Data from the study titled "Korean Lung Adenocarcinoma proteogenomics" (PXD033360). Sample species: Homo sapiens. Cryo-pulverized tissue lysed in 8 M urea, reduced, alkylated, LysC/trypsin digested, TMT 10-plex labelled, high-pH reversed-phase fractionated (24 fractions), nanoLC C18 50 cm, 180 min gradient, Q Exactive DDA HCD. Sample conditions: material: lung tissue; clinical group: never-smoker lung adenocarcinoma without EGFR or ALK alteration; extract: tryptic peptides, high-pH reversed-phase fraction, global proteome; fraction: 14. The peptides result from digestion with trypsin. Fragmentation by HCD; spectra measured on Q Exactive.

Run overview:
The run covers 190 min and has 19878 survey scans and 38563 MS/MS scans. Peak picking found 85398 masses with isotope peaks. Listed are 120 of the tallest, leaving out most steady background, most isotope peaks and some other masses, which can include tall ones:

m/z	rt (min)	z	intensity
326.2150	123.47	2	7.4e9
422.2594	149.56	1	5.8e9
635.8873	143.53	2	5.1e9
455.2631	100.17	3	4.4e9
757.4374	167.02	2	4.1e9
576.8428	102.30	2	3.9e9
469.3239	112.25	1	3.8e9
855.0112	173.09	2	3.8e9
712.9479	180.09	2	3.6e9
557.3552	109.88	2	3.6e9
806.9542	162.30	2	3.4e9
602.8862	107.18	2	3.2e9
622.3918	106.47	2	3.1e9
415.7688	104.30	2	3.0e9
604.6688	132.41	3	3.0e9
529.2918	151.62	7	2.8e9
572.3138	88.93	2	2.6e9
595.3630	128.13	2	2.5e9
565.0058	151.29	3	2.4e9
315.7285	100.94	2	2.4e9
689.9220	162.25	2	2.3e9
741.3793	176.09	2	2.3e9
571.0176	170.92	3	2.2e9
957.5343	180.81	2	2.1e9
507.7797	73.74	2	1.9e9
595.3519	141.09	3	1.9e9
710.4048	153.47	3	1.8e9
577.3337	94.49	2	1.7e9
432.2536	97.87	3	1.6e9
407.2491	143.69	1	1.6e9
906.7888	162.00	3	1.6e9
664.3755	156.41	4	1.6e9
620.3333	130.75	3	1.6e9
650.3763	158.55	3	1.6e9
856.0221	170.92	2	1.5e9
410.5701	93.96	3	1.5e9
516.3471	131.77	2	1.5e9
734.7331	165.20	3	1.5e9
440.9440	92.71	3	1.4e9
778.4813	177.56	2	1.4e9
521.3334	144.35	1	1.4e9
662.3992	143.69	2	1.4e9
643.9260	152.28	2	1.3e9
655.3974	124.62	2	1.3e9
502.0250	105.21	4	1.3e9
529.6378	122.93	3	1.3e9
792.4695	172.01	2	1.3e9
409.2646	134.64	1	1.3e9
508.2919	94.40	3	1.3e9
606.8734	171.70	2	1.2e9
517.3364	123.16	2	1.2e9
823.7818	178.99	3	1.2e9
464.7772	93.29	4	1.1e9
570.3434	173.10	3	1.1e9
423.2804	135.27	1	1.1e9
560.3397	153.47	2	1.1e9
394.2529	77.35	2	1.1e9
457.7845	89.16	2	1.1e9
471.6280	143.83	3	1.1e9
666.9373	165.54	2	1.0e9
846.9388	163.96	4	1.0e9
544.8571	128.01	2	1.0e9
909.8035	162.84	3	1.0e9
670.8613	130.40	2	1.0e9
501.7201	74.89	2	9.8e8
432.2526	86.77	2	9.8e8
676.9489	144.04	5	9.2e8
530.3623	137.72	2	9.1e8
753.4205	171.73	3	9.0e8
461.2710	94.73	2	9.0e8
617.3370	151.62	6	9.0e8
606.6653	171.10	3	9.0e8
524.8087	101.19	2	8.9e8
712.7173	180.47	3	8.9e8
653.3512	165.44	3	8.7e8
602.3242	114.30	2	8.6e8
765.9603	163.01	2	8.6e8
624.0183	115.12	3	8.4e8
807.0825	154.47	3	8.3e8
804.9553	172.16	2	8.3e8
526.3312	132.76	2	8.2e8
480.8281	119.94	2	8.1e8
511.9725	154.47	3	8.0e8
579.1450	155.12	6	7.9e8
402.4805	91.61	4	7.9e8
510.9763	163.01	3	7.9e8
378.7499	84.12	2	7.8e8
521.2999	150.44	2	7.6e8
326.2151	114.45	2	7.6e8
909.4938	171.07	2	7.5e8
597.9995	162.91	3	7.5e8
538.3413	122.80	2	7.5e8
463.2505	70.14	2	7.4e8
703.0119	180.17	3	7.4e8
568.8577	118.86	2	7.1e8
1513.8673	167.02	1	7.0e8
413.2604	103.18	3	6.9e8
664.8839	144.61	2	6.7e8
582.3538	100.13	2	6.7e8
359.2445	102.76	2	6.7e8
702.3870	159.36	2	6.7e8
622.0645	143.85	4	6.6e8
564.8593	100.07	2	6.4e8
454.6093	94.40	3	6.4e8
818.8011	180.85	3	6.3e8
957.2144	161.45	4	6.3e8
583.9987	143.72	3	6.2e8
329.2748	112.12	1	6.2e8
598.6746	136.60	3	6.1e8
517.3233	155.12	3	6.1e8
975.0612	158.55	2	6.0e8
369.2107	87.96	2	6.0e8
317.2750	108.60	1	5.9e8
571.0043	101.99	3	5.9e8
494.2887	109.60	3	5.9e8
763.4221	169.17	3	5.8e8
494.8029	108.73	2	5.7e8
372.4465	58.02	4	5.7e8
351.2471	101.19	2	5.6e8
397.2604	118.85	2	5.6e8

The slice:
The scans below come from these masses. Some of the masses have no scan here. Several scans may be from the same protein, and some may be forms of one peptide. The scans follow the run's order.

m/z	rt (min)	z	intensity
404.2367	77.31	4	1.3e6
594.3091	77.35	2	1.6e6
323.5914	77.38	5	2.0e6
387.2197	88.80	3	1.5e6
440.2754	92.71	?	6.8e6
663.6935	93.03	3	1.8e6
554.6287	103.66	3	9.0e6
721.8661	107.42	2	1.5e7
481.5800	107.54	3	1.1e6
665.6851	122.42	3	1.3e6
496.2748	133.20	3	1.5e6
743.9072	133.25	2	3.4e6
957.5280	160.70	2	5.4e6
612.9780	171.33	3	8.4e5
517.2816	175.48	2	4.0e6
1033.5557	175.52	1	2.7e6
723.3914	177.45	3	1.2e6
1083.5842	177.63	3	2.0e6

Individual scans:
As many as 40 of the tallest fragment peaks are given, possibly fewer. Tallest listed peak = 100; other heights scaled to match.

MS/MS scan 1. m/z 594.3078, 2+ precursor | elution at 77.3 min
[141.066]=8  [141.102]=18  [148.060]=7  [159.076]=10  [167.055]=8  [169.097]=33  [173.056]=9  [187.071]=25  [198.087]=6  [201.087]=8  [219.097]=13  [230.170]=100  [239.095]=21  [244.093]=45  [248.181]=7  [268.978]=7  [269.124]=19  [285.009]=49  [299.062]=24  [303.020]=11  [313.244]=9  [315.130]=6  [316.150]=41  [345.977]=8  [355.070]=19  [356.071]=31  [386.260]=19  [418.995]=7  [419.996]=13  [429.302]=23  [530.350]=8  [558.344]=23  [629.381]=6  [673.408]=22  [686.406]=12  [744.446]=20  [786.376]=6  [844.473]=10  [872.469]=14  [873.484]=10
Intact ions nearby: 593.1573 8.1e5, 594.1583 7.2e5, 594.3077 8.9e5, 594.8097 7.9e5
Leading candidate: ADGAEAK[+229.1629]PAE
Reliability: very high, 99%
Runners-up: none close
Peak labels:
[141.066]=8[unassigned]  [141.102]=18[unassigned]  [148.060]=7[y1]  [159.076]=10[a2]  [167.055]=8[unassigned]  [169.097]=33[unassigned]  [173.056]=9[unassigned]  [187.071]=25[b2]  [198.087]=6[unassigned]  [201.087]=8[y2-H2O]  [219.097]=13[y2]  [230.170]=100[cleaved tag]  [239.095]=21[unassigned]  [244.093]=45[b3]  [248.181]=7[unassigned]  [268.978]=7[unassigned]  [269.124]=19[unassigned]  [285.009]=49[unassigned]  [299.062]=24[unassigned]  [303.020]=11[unassigned]  [313.244]=9[unassigned]  [315.130]=6[b4]  [316.150]=41[y3]  [345.977]=8[unassigned]  [355.070]=19[unassigned]  [356.071]=31[unassigned]  [386.260]=19[unassigned]  [418.995]=7[unassigned]  [419.996]=13[unassigned]  [429.302]=23[unassigned]  [530.350]=8[unassigned]  [558.344]=23[internal EAK[+229.1629]]  [629.381]=6[internal AEAK[+229.1629]]  [673.408]=22[y4]  [686.406]=12[unassigned]  [744.446]=20[y5]  [786.376]=6[unassigned]  [844.473]=10[a7]  [872.469]=14[b7]  [873.484]=10[y6]

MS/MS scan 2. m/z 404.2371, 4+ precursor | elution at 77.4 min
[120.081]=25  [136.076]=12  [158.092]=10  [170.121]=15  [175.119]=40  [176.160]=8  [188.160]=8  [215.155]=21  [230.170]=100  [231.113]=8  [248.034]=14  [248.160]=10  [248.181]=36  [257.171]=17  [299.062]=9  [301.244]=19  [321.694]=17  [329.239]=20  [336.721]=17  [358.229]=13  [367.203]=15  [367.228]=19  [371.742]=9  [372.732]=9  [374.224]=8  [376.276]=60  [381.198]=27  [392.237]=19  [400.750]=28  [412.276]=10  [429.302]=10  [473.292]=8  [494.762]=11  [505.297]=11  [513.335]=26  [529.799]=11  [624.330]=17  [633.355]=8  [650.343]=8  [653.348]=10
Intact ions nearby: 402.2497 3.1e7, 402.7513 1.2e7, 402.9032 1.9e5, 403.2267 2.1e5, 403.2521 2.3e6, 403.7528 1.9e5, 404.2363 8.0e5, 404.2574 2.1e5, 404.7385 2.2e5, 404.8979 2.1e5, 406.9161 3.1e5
Leading candidate: [+229.1629]-HQEHINIHK[+229.1629]
Reliability: very high, 99%
Runners-up: none close
Peak labels:
[120.081]=25[unassigned]  [136.076]=12[unassigned]  [158.092]=10[unassigned]  [170.121]=15[unassigned]  [175.119]=40[unassigned]  [176.160]=8[unassigned]  [188.160]=8[unassigned]  [215.155]=21[unassigned]  [230.170]=100[cleaved tag]  [231.113]=8[unassigned]  [248.034]=14[unassigned]  [248.160]=10[unassigned]  [248.181]=36[unassigned]  [257.171]=17[y2 2+]  [299.062]=9[unassigned]  [301.244]=19[unassigned]  [321.694]=17[unassigned]  [329.239]=20[unassigned]  [336.721]=17[unassigned]  [358.229]=13[unassigned]  [367.203]=15[unassigned]  [367.228]=19[b1]  [371.742]=9[unassigned]  [372.732]=9[unassigned]  [374.224]=8[unassigned]  [376.276]=60[y1]  [381.198]=27[b4 2+]  [392.237]=19[unassigned]  [400.750]=28[unassigned]  [412.276]=10[unassigned]  [429.302]=10[unassigned]  [473.292]=8[unassigned]  [494.762]=11[b6 2+]  [505.297]=11[unassigned]  [513.335]=26[y2]  [529.799]=11[unassigned]  [624.330]=17[b3]  [633.355]=8[unassigned]  [650.343]=8[unassigned]  [653.348]=10[unassigned]

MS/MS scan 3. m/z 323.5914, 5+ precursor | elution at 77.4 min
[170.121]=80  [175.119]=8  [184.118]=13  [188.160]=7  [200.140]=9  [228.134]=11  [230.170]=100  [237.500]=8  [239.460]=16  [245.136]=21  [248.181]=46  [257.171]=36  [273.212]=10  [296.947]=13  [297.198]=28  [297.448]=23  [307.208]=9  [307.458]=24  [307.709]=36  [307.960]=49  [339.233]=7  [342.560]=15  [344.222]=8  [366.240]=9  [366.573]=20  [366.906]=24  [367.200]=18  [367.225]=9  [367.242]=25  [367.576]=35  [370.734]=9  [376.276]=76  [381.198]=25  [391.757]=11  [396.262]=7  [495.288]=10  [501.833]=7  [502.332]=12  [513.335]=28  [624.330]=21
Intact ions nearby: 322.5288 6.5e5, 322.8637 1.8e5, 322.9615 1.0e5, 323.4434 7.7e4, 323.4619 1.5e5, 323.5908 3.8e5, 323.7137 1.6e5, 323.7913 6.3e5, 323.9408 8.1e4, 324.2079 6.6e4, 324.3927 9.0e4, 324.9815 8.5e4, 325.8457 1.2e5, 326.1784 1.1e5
The same neutral mass as scan 2, in a different charge state and at about the same time. Shared peaks include that scan's b1, b3, b4 2+, y1, y2 and y2 2+.
Leading candidate: [+229.1629]-HQEHINIHK[+229.1629]
Reliability: very high, 99%
Runners-up: none close
Peak labels:
[170.121]=80[unassigned]  [175.119]=8[unassigned]  [184.118]=13[b1 2+]  [188.160]=7[unassigned]  [200.140]=9[unassigned]  [228.134]=11[unassigned]  [230.170]=100[cleaved tag]  [237.500]=8[unassigned]  [239.460]=16[unassigned]  [245.136]=21[unassigned]  [248.181]=46[unassigned]  [257.171]=36[y2 2+]  [273.212]=10[unassigned]  [296.947]=13[unassigned]  [297.198]=28[unassigned]  [297.448]=23[unassigned]  [307.208]=9[unassigned]  [307.458]=24[unassigned]  [307.709]=36[unassigned]  [307.960]=49[unassigned]  [339.233]=7[a1]  [342.560]=15[unassigned]  [344.222]=8[unassigned]  [366.240]=9[unassigned]  [366.573]=20[unassigned]  [366.906]=24[unassigned]  [367.200]=18[unassigned]  [367.225]=9[b1]  [367.242]=25[unassigned]  [367.576]=35[unassigned]  [370.734]=9[y4 2+]  [376.276]=76[y1]  [381.198]=25[b4 2+]  [391.757]=11[unassigned]  [396.262]=7[unassigned]  [495.288]=10[b2]  [501.833]=7[unassigned]  [502.332]=12[unassigned]  [513.335]=28[y2]  [624.330]=21[b3]

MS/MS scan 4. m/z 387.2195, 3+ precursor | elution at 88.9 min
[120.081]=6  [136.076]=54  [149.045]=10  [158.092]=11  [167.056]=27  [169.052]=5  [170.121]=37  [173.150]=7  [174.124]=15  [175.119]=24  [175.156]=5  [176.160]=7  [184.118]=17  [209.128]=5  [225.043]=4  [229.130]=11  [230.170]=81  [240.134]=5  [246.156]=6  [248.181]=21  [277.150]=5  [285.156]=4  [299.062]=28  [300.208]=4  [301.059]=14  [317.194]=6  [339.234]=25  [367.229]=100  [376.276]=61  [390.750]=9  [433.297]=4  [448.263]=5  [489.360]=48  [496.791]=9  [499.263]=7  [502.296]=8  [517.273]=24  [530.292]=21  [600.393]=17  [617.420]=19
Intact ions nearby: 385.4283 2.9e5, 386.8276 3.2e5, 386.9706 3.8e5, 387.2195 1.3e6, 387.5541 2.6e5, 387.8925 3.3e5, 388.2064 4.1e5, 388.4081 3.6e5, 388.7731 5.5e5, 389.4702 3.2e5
Leading candidate: [+229.1629]-HYLEAAAR
Reliability: very high, 99%
Runners-up: none close
Peak labels:
[120.081]=6[unassigned]  [136.076]=54[imm Y]  [149.045]=10[unassigned]  [158.092]=11[y1-NH3]  [167.056]=27[unassigned]  [169.052]=5[unassigned]  [170.121]=37[unassigned]  [173.150]=7[unassigned]  [174.124]=15[unassigned]  [175.119]=24[y1]  [175.156]=5[unassigned]  [176.160]=7[unassigned]  [184.118]=17[b1 2+]  [209.128]=5[unassigned]  [225.043]=4[unassigned]  [229.130]=11[y2-NH3]  [230.170]=81[cleaved tag]  [240.134]=5[unassigned]  [246.156]=6[y2]  [248.181]=21[unassigned]  [277.150]=5[unassigned]  [285.156]=4[unassigned]  [299.062]=28[unassigned]  [300.208]=4[unassigned]  [301.059]=14[unassigned]  [317.194]=6[y3]  [339.234]=25[a1]  [367.229]=100[b1]  [376.276]=61[unassigned]  [390.750]=9[unassigned]  [433.297]=4[unassigned]  [448.263]=5[unassigned]  [489.360]=48[unassigned]  [496.791]=9[unassigned]  [499.263]=7[y5-H2O]  [502.296]=8[a2]  [517.273]=24[y5]  [530.292]=21[b2]  [600.393]=17[unassigned]  [617.420]=19[unassigned]

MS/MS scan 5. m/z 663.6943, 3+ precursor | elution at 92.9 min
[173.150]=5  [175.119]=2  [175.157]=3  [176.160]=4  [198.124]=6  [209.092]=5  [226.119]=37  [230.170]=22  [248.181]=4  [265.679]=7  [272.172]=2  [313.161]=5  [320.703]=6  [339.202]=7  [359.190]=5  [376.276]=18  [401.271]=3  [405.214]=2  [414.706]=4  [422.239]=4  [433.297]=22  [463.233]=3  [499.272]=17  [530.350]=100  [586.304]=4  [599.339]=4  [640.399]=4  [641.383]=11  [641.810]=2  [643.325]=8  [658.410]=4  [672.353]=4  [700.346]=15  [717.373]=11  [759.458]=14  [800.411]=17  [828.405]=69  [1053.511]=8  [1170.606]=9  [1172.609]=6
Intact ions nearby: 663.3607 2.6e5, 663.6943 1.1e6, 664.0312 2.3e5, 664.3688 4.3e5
Leading candidate: no peptide assigned

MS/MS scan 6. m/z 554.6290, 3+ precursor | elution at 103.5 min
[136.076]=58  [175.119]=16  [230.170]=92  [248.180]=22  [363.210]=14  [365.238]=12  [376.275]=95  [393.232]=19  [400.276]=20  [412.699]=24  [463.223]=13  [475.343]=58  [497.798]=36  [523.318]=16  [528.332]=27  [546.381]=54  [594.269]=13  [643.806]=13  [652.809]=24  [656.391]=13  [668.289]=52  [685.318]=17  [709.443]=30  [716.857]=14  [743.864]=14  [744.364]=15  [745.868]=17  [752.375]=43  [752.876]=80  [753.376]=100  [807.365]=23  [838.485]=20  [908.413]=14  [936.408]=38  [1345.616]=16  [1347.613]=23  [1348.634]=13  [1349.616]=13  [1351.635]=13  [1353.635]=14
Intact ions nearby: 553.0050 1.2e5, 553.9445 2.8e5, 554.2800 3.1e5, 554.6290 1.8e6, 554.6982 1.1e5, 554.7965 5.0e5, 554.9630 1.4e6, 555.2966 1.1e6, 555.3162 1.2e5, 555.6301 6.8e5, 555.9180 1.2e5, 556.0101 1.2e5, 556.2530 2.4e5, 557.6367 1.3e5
Leading candidate: [+229.1629]-YC[+57.0215]DREYAVK[+229.1629]
Reliability: very high, 99%
Runners-up: none close
Peak labels:
[136.076]=58[imm Y]  [175.119]=16[unassigned]  [230.170]=92[cleaved tag]  [248.180]=22[unassigned]  [363.210]=14[unassigned]  [365.238]=12[a1]  [376.275]=95[y1]  [393.232]=19[b1]  [400.276]=20[unassigned]  [412.699]=24[b4 2+]  [463.223]=13[unassigned]  [475.343]=58[y2]  [497.798]=36[y6 2+]  [523.318]=16[unassigned]  [528.332]=27[unassigned]  [546.381]=54[y3]  [594.269]=13[b7 2+]  [643.806]=13[b8 2+]  [652.809]=24[unassigned]  [656.391]=13[unassigned]  [668.289]=52[b3]  [685.318]=17[unassigned]  [709.443]=30[y4]  [716.857]=14[unassigned]  [743.864]=14[unassigned]  [744.364]=15[unassigned]  [745.868]=17[unassigned]  [752.375]=43[unassigned]  [752.876]=80[unassigned]  [753.376]=100[unassigned]  [807.365]=23[b4-NH3]  [838.485]=20[y5]  [908.413]=14[unassigned]  [936.408]=38[b5-NH3]  [1345.616]=16[unassigned]  [1347.613]=23[unassigned]  [1348.634]=13[unassigned]  [1349.616]=13[unassigned]  [1351.635]=13[unassigned]  [1353.635]=14[unassigned]

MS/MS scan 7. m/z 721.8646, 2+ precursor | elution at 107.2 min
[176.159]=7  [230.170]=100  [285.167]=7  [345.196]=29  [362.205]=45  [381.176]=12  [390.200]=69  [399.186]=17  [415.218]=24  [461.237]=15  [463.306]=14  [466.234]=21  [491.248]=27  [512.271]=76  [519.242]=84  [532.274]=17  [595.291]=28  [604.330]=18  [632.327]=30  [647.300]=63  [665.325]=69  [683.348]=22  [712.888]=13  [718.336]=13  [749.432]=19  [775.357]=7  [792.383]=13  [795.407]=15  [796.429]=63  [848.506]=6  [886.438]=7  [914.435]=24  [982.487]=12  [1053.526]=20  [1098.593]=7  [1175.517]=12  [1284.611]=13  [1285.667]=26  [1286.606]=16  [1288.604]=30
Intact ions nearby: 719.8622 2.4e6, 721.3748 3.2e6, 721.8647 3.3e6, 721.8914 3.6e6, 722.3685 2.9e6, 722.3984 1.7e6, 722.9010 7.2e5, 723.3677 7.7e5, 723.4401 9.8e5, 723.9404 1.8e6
Leading candidate: [+229.1629]-C[+57.0215]AADAGRPPGEL
Reliability: very high, 99%
Runners-up: none close
Peak labels:
[176.159]=7[unassigned]  [230.170]=100[cleaved tag]  [285.167]=7[internal AGR]  [345.196]=29[unassigned]  [362.205]=45[a1]  [381.176]=12[internal PPGE]  [390.200]=69[b1]  [399.186]=17[unassigned]  [415.218]=24[y4]  [461.237]=15[b2]  [463.306]=14[unassigned]  [466.234]=21[b7 2+]  [491.248]=27[unassigned]  [512.271]=76[y5]  [519.242]=84[unassigned]  [532.274]=17[b3]  [595.291]=28[unassigned]  [604.330]=18[unassigned]  [632.327]=30[unassigned]  [647.300]=63[b4]  [665.325]=69[unassigned]  [683.348]=22[unassigned]  [712.888]=13[unassigned]  [718.336]=13[b5]  [749.432]=19[unassigned]  [775.357]=7[b6]  [792.383]=13[unassigned]  [795.407]=15[unassigned]  [796.429]=63[y8]  [848.506]=6[unassigned]  [886.438]=7[unassigned]  [914.435]=24[b7-NH3]  [982.487]=12[y10]  [1053.526]=20[y11]  [1098.593]=7[unassigned]  [1175.517]=12[unassigned]  [1284.611]=13[unassigned]  [1285.667]=26[unassigned]  [1286.606]=16[unassigned]  [1288.604]=30[unassigned]
Apparently also in the isolation window: [+229.1629]-DYSVTANSK[+229.1629] (2+), giving y2 463.306, b3 595.291, y5 749.432, b5 795.407, y6 848.506, y8 1098.593

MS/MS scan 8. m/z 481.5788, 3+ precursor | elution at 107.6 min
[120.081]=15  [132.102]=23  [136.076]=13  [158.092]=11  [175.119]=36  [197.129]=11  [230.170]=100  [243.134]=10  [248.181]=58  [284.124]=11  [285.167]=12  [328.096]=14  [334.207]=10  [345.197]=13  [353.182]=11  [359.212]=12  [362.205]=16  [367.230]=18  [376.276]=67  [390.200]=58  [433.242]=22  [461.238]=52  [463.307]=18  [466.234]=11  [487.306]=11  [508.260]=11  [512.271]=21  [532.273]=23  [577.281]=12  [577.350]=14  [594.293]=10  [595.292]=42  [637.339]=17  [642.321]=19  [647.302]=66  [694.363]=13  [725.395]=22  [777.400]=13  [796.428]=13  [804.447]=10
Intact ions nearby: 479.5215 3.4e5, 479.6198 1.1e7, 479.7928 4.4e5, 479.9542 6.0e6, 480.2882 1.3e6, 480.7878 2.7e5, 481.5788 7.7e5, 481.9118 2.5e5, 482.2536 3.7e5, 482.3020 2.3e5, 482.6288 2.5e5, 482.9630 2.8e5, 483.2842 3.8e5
The same neutral mass as scan 7, at another charge and at about the same time. Recurring here: that scan's b1, b2, b3, b4, b7 2+, y5 and y8.
Leading candidate: [+229.1629]-C[+57.0215]AADAGRPPGEL
Reliability: very high, 99%
Runners-up: none close
Peak labels:
[120.081]=15[unassigned]  [132.102]=23[y1]  [136.076]=13[unassigned]  [158.092]=11[unassigned]  [175.119]=36[unassigned]  [197.129]=11[unassigned]  [230.170]=100[cleaved tag]  [243.134]=10[y2-H2O]  [248.181]=58[unassigned]  [284.124]=11[internal PGE]  [285.167]=12[internal AGR]  [328.096]=14[unassigned]  [334.207]=10[unassigned]  [345.197]=13[unassigned]  [353.182]=11[unassigned]  [359.212]=12[unassigned]  [362.205]=16[a1]  [367.230]=18[unassigned]  [376.276]=67[unassigned]  [390.200]=58[b1]  [433.242]=22[a2]  [461.238]=52[b2]  [463.307]=18[unassigned]  [466.234]=11[b7 2+]  [487.306]=11[unassigned]  [508.260]=11[unassigned]  [512.271]=21[y5]  [532.273]=23[b3]  [577.281]=12[unassigned]  [577.350]=14[unassigned]  [594.293]=10[unassigned]  [595.292]=42[unassigned]  [637.339]=17[unassigned]  [642.321]=19[unassigned]  [647.302]=66[b4]  [694.363]=13[unassigned]  [725.395]=22[y7]  [777.400]=13[unassigned]  [796.428]=13[y8]  [804.447]=10[unassigned]

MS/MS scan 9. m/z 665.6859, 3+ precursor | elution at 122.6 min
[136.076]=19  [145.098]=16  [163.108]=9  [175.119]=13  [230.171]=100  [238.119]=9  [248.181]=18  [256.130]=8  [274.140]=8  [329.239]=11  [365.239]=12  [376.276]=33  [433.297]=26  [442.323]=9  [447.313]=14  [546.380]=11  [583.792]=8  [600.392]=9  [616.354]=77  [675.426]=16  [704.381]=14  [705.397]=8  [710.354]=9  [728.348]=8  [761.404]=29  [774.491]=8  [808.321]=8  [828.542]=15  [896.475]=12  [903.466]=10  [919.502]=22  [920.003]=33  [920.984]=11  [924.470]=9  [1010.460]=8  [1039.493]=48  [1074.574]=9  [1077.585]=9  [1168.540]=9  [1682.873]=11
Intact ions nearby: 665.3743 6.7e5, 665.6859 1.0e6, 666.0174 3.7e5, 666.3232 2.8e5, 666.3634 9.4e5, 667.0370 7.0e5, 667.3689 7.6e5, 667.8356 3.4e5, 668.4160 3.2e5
Leading candidate: [+229.1629]-FREQLEEEEEAK[+229.1629]
Reliability: moderate, 80%
Runners-up: none close
Peak labels:
[136.076]=19[unassigned]  [145.098]=16[unassigned]  [163.108]=9[unassigned]  [175.119]=13[unassigned]  [230.171]=100[cleaved tag]  [238.119]=9[unassigned]  [248.181]=18[unassigned]  [256.130]=8[unassigned]  [274.140]=8[unassigned]  [329.239]=11[unassigned]  [365.239]=12[unassigned]  [376.276]=33[y1]  [433.297]=26[unassigned]  [442.323]=9[unassigned]  [447.313]=14[y2]  [546.380]=11[unassigned]  [583.792]=8[unassigned]  [600.392]=9[unassigned]  [616.354]=77[unassigned]  [675.426]=16[unassigned]  [704.381]=14[unassigned]  [705.397]=8[y4]  [710.354]=9[b9 2+]  [728.348]=8[unassigned]  [761.404]=29[unassigned]  [774.491]=8[unassigned]  [808.321]=8[unassigned]  [828.542]=15[unassigned]  [896.475]=12[unassigned]  [903.466]=10[unassigned]  [919.502]=22[unassigned]  [920.003]=33[unassigned]  [920.984]=11[unassigned]  [924.470]=9[unassigned]  [1010.460]=8[unassigned]  [1039.493]=48[unassigned]  [1074.574]=9[unassigned]  [1077.585]=9[unassigned]  [1168.540]=9[unassigned]  [1682.873]=11[unassigned]

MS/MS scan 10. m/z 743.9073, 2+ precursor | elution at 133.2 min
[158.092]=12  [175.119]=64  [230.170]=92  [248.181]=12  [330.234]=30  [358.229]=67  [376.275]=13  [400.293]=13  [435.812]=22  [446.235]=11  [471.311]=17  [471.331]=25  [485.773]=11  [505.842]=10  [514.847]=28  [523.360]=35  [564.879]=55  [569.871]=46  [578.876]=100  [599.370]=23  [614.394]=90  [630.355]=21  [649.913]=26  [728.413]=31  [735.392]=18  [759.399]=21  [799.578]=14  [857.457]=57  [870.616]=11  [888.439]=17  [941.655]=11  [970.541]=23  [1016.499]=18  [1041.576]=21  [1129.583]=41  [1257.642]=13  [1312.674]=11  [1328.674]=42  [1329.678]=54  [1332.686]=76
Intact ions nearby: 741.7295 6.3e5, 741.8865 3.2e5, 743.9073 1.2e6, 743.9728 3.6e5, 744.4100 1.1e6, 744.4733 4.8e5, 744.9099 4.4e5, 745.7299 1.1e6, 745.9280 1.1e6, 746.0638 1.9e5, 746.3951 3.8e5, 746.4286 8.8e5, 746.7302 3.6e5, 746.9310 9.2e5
Leading candidate: [+229.1629]-QLQEELAAAER
Reliability: very high, 99%
Runners-up: none close
Peak labels:
[158.092]=12[y1-NH3]  [175.119]=64[y1]  [230.170]=92[cleaved tag]  [248.181]=12[unassigned]  [330.234]=30[a1]  [358.229]=67[b1]  [376.275]=13[unassigned]  [400.293]=13[unassigned]  [435.812]=22[unassigned]  [446.235]=11[y4]  [471.311]=17[b2]  [471.331]=25[unassigned]  [485.773]=11[unassigned]  [505.842]=10[unassigned]  [514.847]=28[unassigned]  [523.360]=35[unassigned]  [564.879]=55[unassigned]  [569.871]=46[unassigned]  [578.876]=100[unassigned]  [599.370]=23[b3]  [614.394]=90[unassigned]  [630.355]=21[y6]  [649.913]=26[unassigned]  [728.413]=31[b4]  [735.392]=18[precursor-NH3 2+]  [759.399]=21[y7]  [799.578]=14[unassigned]  [857.457]=57[b5]  [870.616]=11[unassigned]  [888.439]=17[y8]  [941.655]=11[unassigned]  [970.541]=23[b6]  [1016.499]=18[y9]  [1041.576]=21[b7]  [1129.583]=41[y10]  [1257.642]=13[unassigned]  [1312.674]=11[unassigned]  [1328.674]=42[unassigned]  [1329.678]=54[unassigned]  [1332.686]=76[unassigned]

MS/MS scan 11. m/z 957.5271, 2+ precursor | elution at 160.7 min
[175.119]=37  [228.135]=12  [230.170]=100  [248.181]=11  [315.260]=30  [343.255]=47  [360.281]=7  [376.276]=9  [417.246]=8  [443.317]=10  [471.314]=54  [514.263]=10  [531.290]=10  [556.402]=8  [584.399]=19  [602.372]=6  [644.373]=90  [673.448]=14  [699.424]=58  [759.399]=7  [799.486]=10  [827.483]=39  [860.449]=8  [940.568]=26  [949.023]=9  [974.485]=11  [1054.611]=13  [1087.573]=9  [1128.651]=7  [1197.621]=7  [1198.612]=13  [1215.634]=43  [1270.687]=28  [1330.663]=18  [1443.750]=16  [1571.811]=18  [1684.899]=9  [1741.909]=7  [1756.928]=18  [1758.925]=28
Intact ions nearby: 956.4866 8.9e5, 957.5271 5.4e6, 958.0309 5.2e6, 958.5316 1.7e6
Leading candidate: [+229.1629]-LQIDQINTDLNLER
Reliability: very high, 99%
Runners-up: none close
Peak labels:
[175.119]=37[y1]  [228.135]=12[internal IN]  [230.170]=100[cleaved tag]  [248.181]=11[unassigned]  [315.260]=30[a1]  [343.255]=47[b1]  [360.281]=7[unassigned]  [376.276]=9[unassigned]  [417.246]=8[y3]  [443.317]=10[a2]  [471.314]=54[b2]  [514.263]=10[y4-NH3]  [531.290]=10[y4]  [556.402]=8[a3]  [584.399]=19[b3]  [602.372]=6[unassigned]  [644.373]=90[y5]  [673.448]=14[unassigned]  [699.424]=58[b4]  [759.399]=7[y6]  [799.486]=10[a5]  [827.483]=39[b5]  [860.449]=8[y7]  [940.568]=26[b6]  [949.023]=9[precursor-NH3 2+]  [974.485]=11[y8]  [1054.611]=13[b7]  [1087.573]=9[y9]  [1128.651]=7[unassigned]  [1197.621]=7[y10-H2O]  [1198.612]=13[y10-NH3]  [1215.634]=43[y10]  [1270.687]=28[b9]  [1330.663]=18[y11]  [1443.750]=16[y12]  [1571.811]=18[y13]  [1684.899]=9[unassigned]  [1741.909]=7[unassigned]  [1756.928]=18[unassigned]  [1758.925]=28[unassigned]

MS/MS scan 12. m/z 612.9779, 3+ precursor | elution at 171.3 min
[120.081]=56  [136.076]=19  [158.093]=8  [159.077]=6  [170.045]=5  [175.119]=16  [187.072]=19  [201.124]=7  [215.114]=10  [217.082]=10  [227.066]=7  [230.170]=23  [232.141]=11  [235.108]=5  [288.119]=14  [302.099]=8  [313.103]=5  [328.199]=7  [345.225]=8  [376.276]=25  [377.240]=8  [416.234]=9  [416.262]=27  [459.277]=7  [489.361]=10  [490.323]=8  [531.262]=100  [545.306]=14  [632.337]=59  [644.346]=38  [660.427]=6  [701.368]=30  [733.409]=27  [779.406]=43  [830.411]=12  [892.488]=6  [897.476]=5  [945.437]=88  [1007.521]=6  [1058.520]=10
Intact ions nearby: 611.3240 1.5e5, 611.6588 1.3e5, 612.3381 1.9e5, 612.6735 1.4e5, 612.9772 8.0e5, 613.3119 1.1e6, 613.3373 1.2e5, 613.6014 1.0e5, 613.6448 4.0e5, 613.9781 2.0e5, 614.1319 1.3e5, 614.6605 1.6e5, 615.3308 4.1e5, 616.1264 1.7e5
Leading candidate: [+229.1629]-GEDIGEDLFSEALGR
Reliability: very high, 99%
Runners-up: none close
Peak labels:
[120.081]=56[imm F]  [136.076]=19[unassigned]  [158.093]=8[y1-NH3]  [159.077]=6[internal GE-CO]  [170.045]=5[unassigned]  [175.119]=16[y1]  [187.072]=19[internal GE]  [201.124]=7[unassigned]  [215.114]=10[y2-NH3]  [217.082]=10[internal SE]  [227.066]=7[unassigned]  [230.170]=23[cleaved tag]  [232.141]=11[y2]  [235.108]=5[internal FS]  [288.119]=14[internal SEA]  [302.099]=8[internal GED]  [313.103]=5[unassigned]  [328.199]=7[y3-NH3]  [345.225]=8[y3]  [376.276]=25[unassigned]  [377.240]=8[unassigned]  [416.234]=9[b2]  [416.262]=27[y4]  [459.277]=7[unassigned]  [489.361]=10[unassigned]  [490.323]=8[unassigned]  [531.262]=100[b3]  [545.306]=14[y5]  [632.337]=59[y6]  [644.346]=38[b4]  [660.427]=6[unassigned]  [701.368]=30[b5]  [733.409]=27[unassigned]  [779.406]=43[y7]  [830.411]=12[b6]  [892.488]=6[y8]  [897.476]=5[unassigned]  [945.437]=88[b7]  [1007.521]=6[y9]  [1058.520]=10[b8]

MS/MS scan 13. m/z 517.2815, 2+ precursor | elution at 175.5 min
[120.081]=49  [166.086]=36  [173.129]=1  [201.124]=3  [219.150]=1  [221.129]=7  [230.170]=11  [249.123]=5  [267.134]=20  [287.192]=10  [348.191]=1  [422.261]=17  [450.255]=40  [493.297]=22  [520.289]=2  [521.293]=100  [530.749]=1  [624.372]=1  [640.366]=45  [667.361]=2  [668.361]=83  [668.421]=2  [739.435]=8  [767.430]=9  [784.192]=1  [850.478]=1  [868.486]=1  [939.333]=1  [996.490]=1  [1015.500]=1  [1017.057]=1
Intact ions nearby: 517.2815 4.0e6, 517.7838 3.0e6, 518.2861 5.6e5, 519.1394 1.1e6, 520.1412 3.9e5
Leading candidate: [+229.1629]-GYAFVTF
Reliability: very high, 99%
Runners-up: none close
Peak labels:
[120.081]=49[imm F]  [166.086]=36[y1]  [173.129]=1[internal VT-CO]  [201.124]=3[internal VT]  [219.150]=1[unassigned]  [221.129]=7[unassigned]  [230.170]=11[cleaved tag]  [249.123]=5[y2-H2O]  [267.134]=20[y2]  [287.192]=10[b1]  [348.191]=1[y3-H2O]  [422.261]=17[a2]  [450.255]=40[b2]  [493.297]=22[a3]  [520.289]=2[unassigned]  [521.293]=100[b3]  [530.749]=1[unassigned]  [624.372]=1[unassigned]  [640.366]=45[a4]  [667.361]=2[unassigned]  [668.361]=83[b4]  [668.421]=2[unassigned]  [739.435]=8[a5]  [767.430]=9[b5]  [784.192]=1[unassigned]  [850.478]=1[unassigned]  [868.486]=1[unassigned]  [939.333]=1[unassigned]  [996.490]=1[unassigned]  [1015.500]=1[unassigned]  [1017.057]=1[unassigned]

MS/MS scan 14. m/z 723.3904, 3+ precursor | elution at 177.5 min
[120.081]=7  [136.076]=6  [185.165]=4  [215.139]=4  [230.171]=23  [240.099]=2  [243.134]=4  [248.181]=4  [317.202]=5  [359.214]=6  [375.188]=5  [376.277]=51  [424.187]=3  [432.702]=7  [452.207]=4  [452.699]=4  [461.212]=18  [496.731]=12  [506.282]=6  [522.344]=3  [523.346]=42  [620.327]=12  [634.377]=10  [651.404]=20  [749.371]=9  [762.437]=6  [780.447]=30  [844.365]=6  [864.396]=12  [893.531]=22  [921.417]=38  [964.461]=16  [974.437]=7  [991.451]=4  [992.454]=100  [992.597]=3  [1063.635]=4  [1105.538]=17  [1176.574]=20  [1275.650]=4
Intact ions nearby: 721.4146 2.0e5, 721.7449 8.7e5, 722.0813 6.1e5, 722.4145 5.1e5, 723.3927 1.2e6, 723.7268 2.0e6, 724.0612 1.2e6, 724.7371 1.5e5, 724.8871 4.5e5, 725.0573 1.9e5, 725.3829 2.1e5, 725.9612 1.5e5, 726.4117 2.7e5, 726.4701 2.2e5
Leading candidate: [+229.1629]-EFNEDGALAVLQ[+0.9840]QFK[+229.1629]
Reliability: very high, 99%
Runners-up: none close
Peak labels:
[120.081]=7[imm F]  [136.076]=6[unassigned]  [185.165]=4[unassigned]  [215.139]=4[internal LQ[+0.9840]-CO]  [230.171]=23[cleaved tag]  [240.099]=2[unassigned]  [243.134]=4[internal LQ[+0.9840]]  [248.181]=4[unassigned]  [317.202]=5[unassigned]  [359.214]=6[b1]  [375.188]=5[unassigned]  [376.277]=51[y1]  [424.187]=3[unassigned]  [432.702]=7[unassigned]  [452.207]=4[unassigned]  [452.699]=4[unassigned]  [461.212]=18[unassigned]  [496.731]=12[unassigned]  [506.282]=6[b2]  [522.344]=3[unassigned]  [523.346]=42[y2]  [620.327]=12[b3]  [634.377]=10[y3-NH3]  [651.404]=20[y3]  [749.371]=9[b4]  [762.437]=6[y4-H2O]  [780.447]=30[y4]  [844.365]=6[unassigned]  [864.396]=12[b5]  [893.531]=22[y5]  [921.417]=38[b6]  [964.461]=16[a7]  [974.437]=7[b7-H2O]  [991.451]=4[unassigned]  [992.454]=100[b7]  [992.597]=3[y6]  [1063.635]=4[y7]  [1105.538]=17[b8]  [1176.574]=20[b9]  [1275.650]=4[b10]

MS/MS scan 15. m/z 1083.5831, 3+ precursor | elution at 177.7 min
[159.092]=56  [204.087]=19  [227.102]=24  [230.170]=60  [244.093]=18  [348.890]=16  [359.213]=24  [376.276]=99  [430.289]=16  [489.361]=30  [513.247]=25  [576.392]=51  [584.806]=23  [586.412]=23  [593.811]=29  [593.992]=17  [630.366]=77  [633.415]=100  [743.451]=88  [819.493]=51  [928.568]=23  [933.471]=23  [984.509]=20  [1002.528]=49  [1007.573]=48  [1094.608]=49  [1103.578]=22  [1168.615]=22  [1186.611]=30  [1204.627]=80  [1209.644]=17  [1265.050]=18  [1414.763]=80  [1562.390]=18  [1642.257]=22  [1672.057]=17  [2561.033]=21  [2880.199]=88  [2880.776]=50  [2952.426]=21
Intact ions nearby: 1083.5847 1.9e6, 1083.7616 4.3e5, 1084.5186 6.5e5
Leading candidate: [+229.1629]-ELSAIGSDTTPLPSWAALNSSTWGSLK[+229.1629] at M+1
Reliability: moderate, 80%
Runners-up: [+229.1629]-ELSAIGSDTTPLPSWAALN[+0.9840]SSTWGSLK[+229.1629] (very low, 15%)
Deamidation and a 13C precursor both add about 1 Da.
Peak labels (top candidate):
[159.092]=56[imm W]  [204.087]=19[unassigned]  [227.102]=24[unassigned]  [230.170]=60[cleaved tag]  [244.093]=18[unassigned]  [348.890]=16[unassigned]  [359.213]=24[b1]  [376.276]=99[y1]  [430.289]=16[unassigned]  [489.361]=30[y2]  [513.247]=25[internal PSWAA]  [576.392]=51[y3]  [584.806]=23[unassigned]  [586.412]=23[unassigned]  [593.811]=29[unassigned]  [593.992]=17[unassigned]  [630.366]=77[b4]  [633.415]=100[y4]  [743.451]=88[b5]  [819.493]=51[y5]  [928.568]=23[unassigned]  [933.471]=23[unassigned]  [984.509]=20[unassigned]  [1002.528]=49[b8]  [1007.573]=48[y7]  [1094.608]=49[y8]  [1103.578]=22[b9]  [1168.615]=22[unassigned]  [1186.611]=30[b10-H2O]  [1204.627]=80[b10]  [1209.644]=17[unassigned]  [1265.050]=18[unassigned]  [1414.763]=80[b12]  [1562.390]=18[unassigned]  [1642.257]=22[unassigned]  [1672.057]=17[unassigned]  [2561.033]=21[unassigned]  [2880.199]=88[unassigned]  [2880.776]=50[unassigned]  [2952.426]=21[unassigned]

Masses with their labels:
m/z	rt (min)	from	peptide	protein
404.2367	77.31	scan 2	[+229.1629]-HQEHINIHK[+229.1629]	CTTN
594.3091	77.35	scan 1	ADGAEAK[+229.1629]PAE	MYH9
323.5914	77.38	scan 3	[+229.1629]-HQEHINIHK[+229.1629]	CTTN
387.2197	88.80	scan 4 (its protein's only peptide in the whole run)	[+229.1629]-HYLEAAAR	C18orf21 (rests on one peptide)
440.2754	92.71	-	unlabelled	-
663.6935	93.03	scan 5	unlabelled	-
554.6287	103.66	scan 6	[+229.1629]-YC[+57.0215]DREYAVK[+229.1629]	ECM1
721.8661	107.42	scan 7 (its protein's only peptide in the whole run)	[+229.1629]-C[+57.0215]AADAGRPPGEL	SUMF2 (rests on one peptide)
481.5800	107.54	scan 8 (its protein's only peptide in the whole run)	[+229.1629]-C[+57.0215]AADAGRPPGEL	SUMF2 (rests on one peptide)
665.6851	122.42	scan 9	[+229.1629]-FREQLEEEEEAK[+229.1629] (uncertain)	MYH9, if the peptide is right
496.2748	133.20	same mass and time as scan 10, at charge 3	[+229.1629]-QLQEELAAAER	MYH9
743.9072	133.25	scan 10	[+229.1629]-QLQEELAAAER	MYH9
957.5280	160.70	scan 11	[+229.1629]-LQIDQINTDLNLER	MYH9
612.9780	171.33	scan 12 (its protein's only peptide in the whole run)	[+229.1629]-GEDIGEDLFSEALGR	GHDC (rests on one peptide)
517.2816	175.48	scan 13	[+229.1629]-GYAFVTF	SYNCRIP (or a close relative)
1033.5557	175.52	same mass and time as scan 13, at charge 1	[+229.1629]-GYAFVTF	SYNCRIP (or a close relative)
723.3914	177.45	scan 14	[+229.1629]-EFNEDGALAVLQ[+0.9840]QFK[+229.1629]	SYNCRIP
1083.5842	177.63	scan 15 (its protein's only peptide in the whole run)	[+229.1629]-ELSAIGSDTTPLPSWAALNSSTWGSLK[+229.1629] at M+1 (uncertain)	SNX8 (rests on one peptide)

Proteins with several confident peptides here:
- Scans 1, 10 and 11: 3 peptides of Myosin-9 (MYH9, P35579). These scans cover residues 1684-1694, 1757-1770 and 1951-1960 of its 1960 residues. Scan 9 may belong here too.
- Scans 13 and 14: 2 peptides of Heterogeneous nuclear ribonucleoprotein Q (SYNCRIP, O60506). These scans cover residues 67-81 and 204-210 of its 623 residues. 1 of the peptides could also come from a close relative.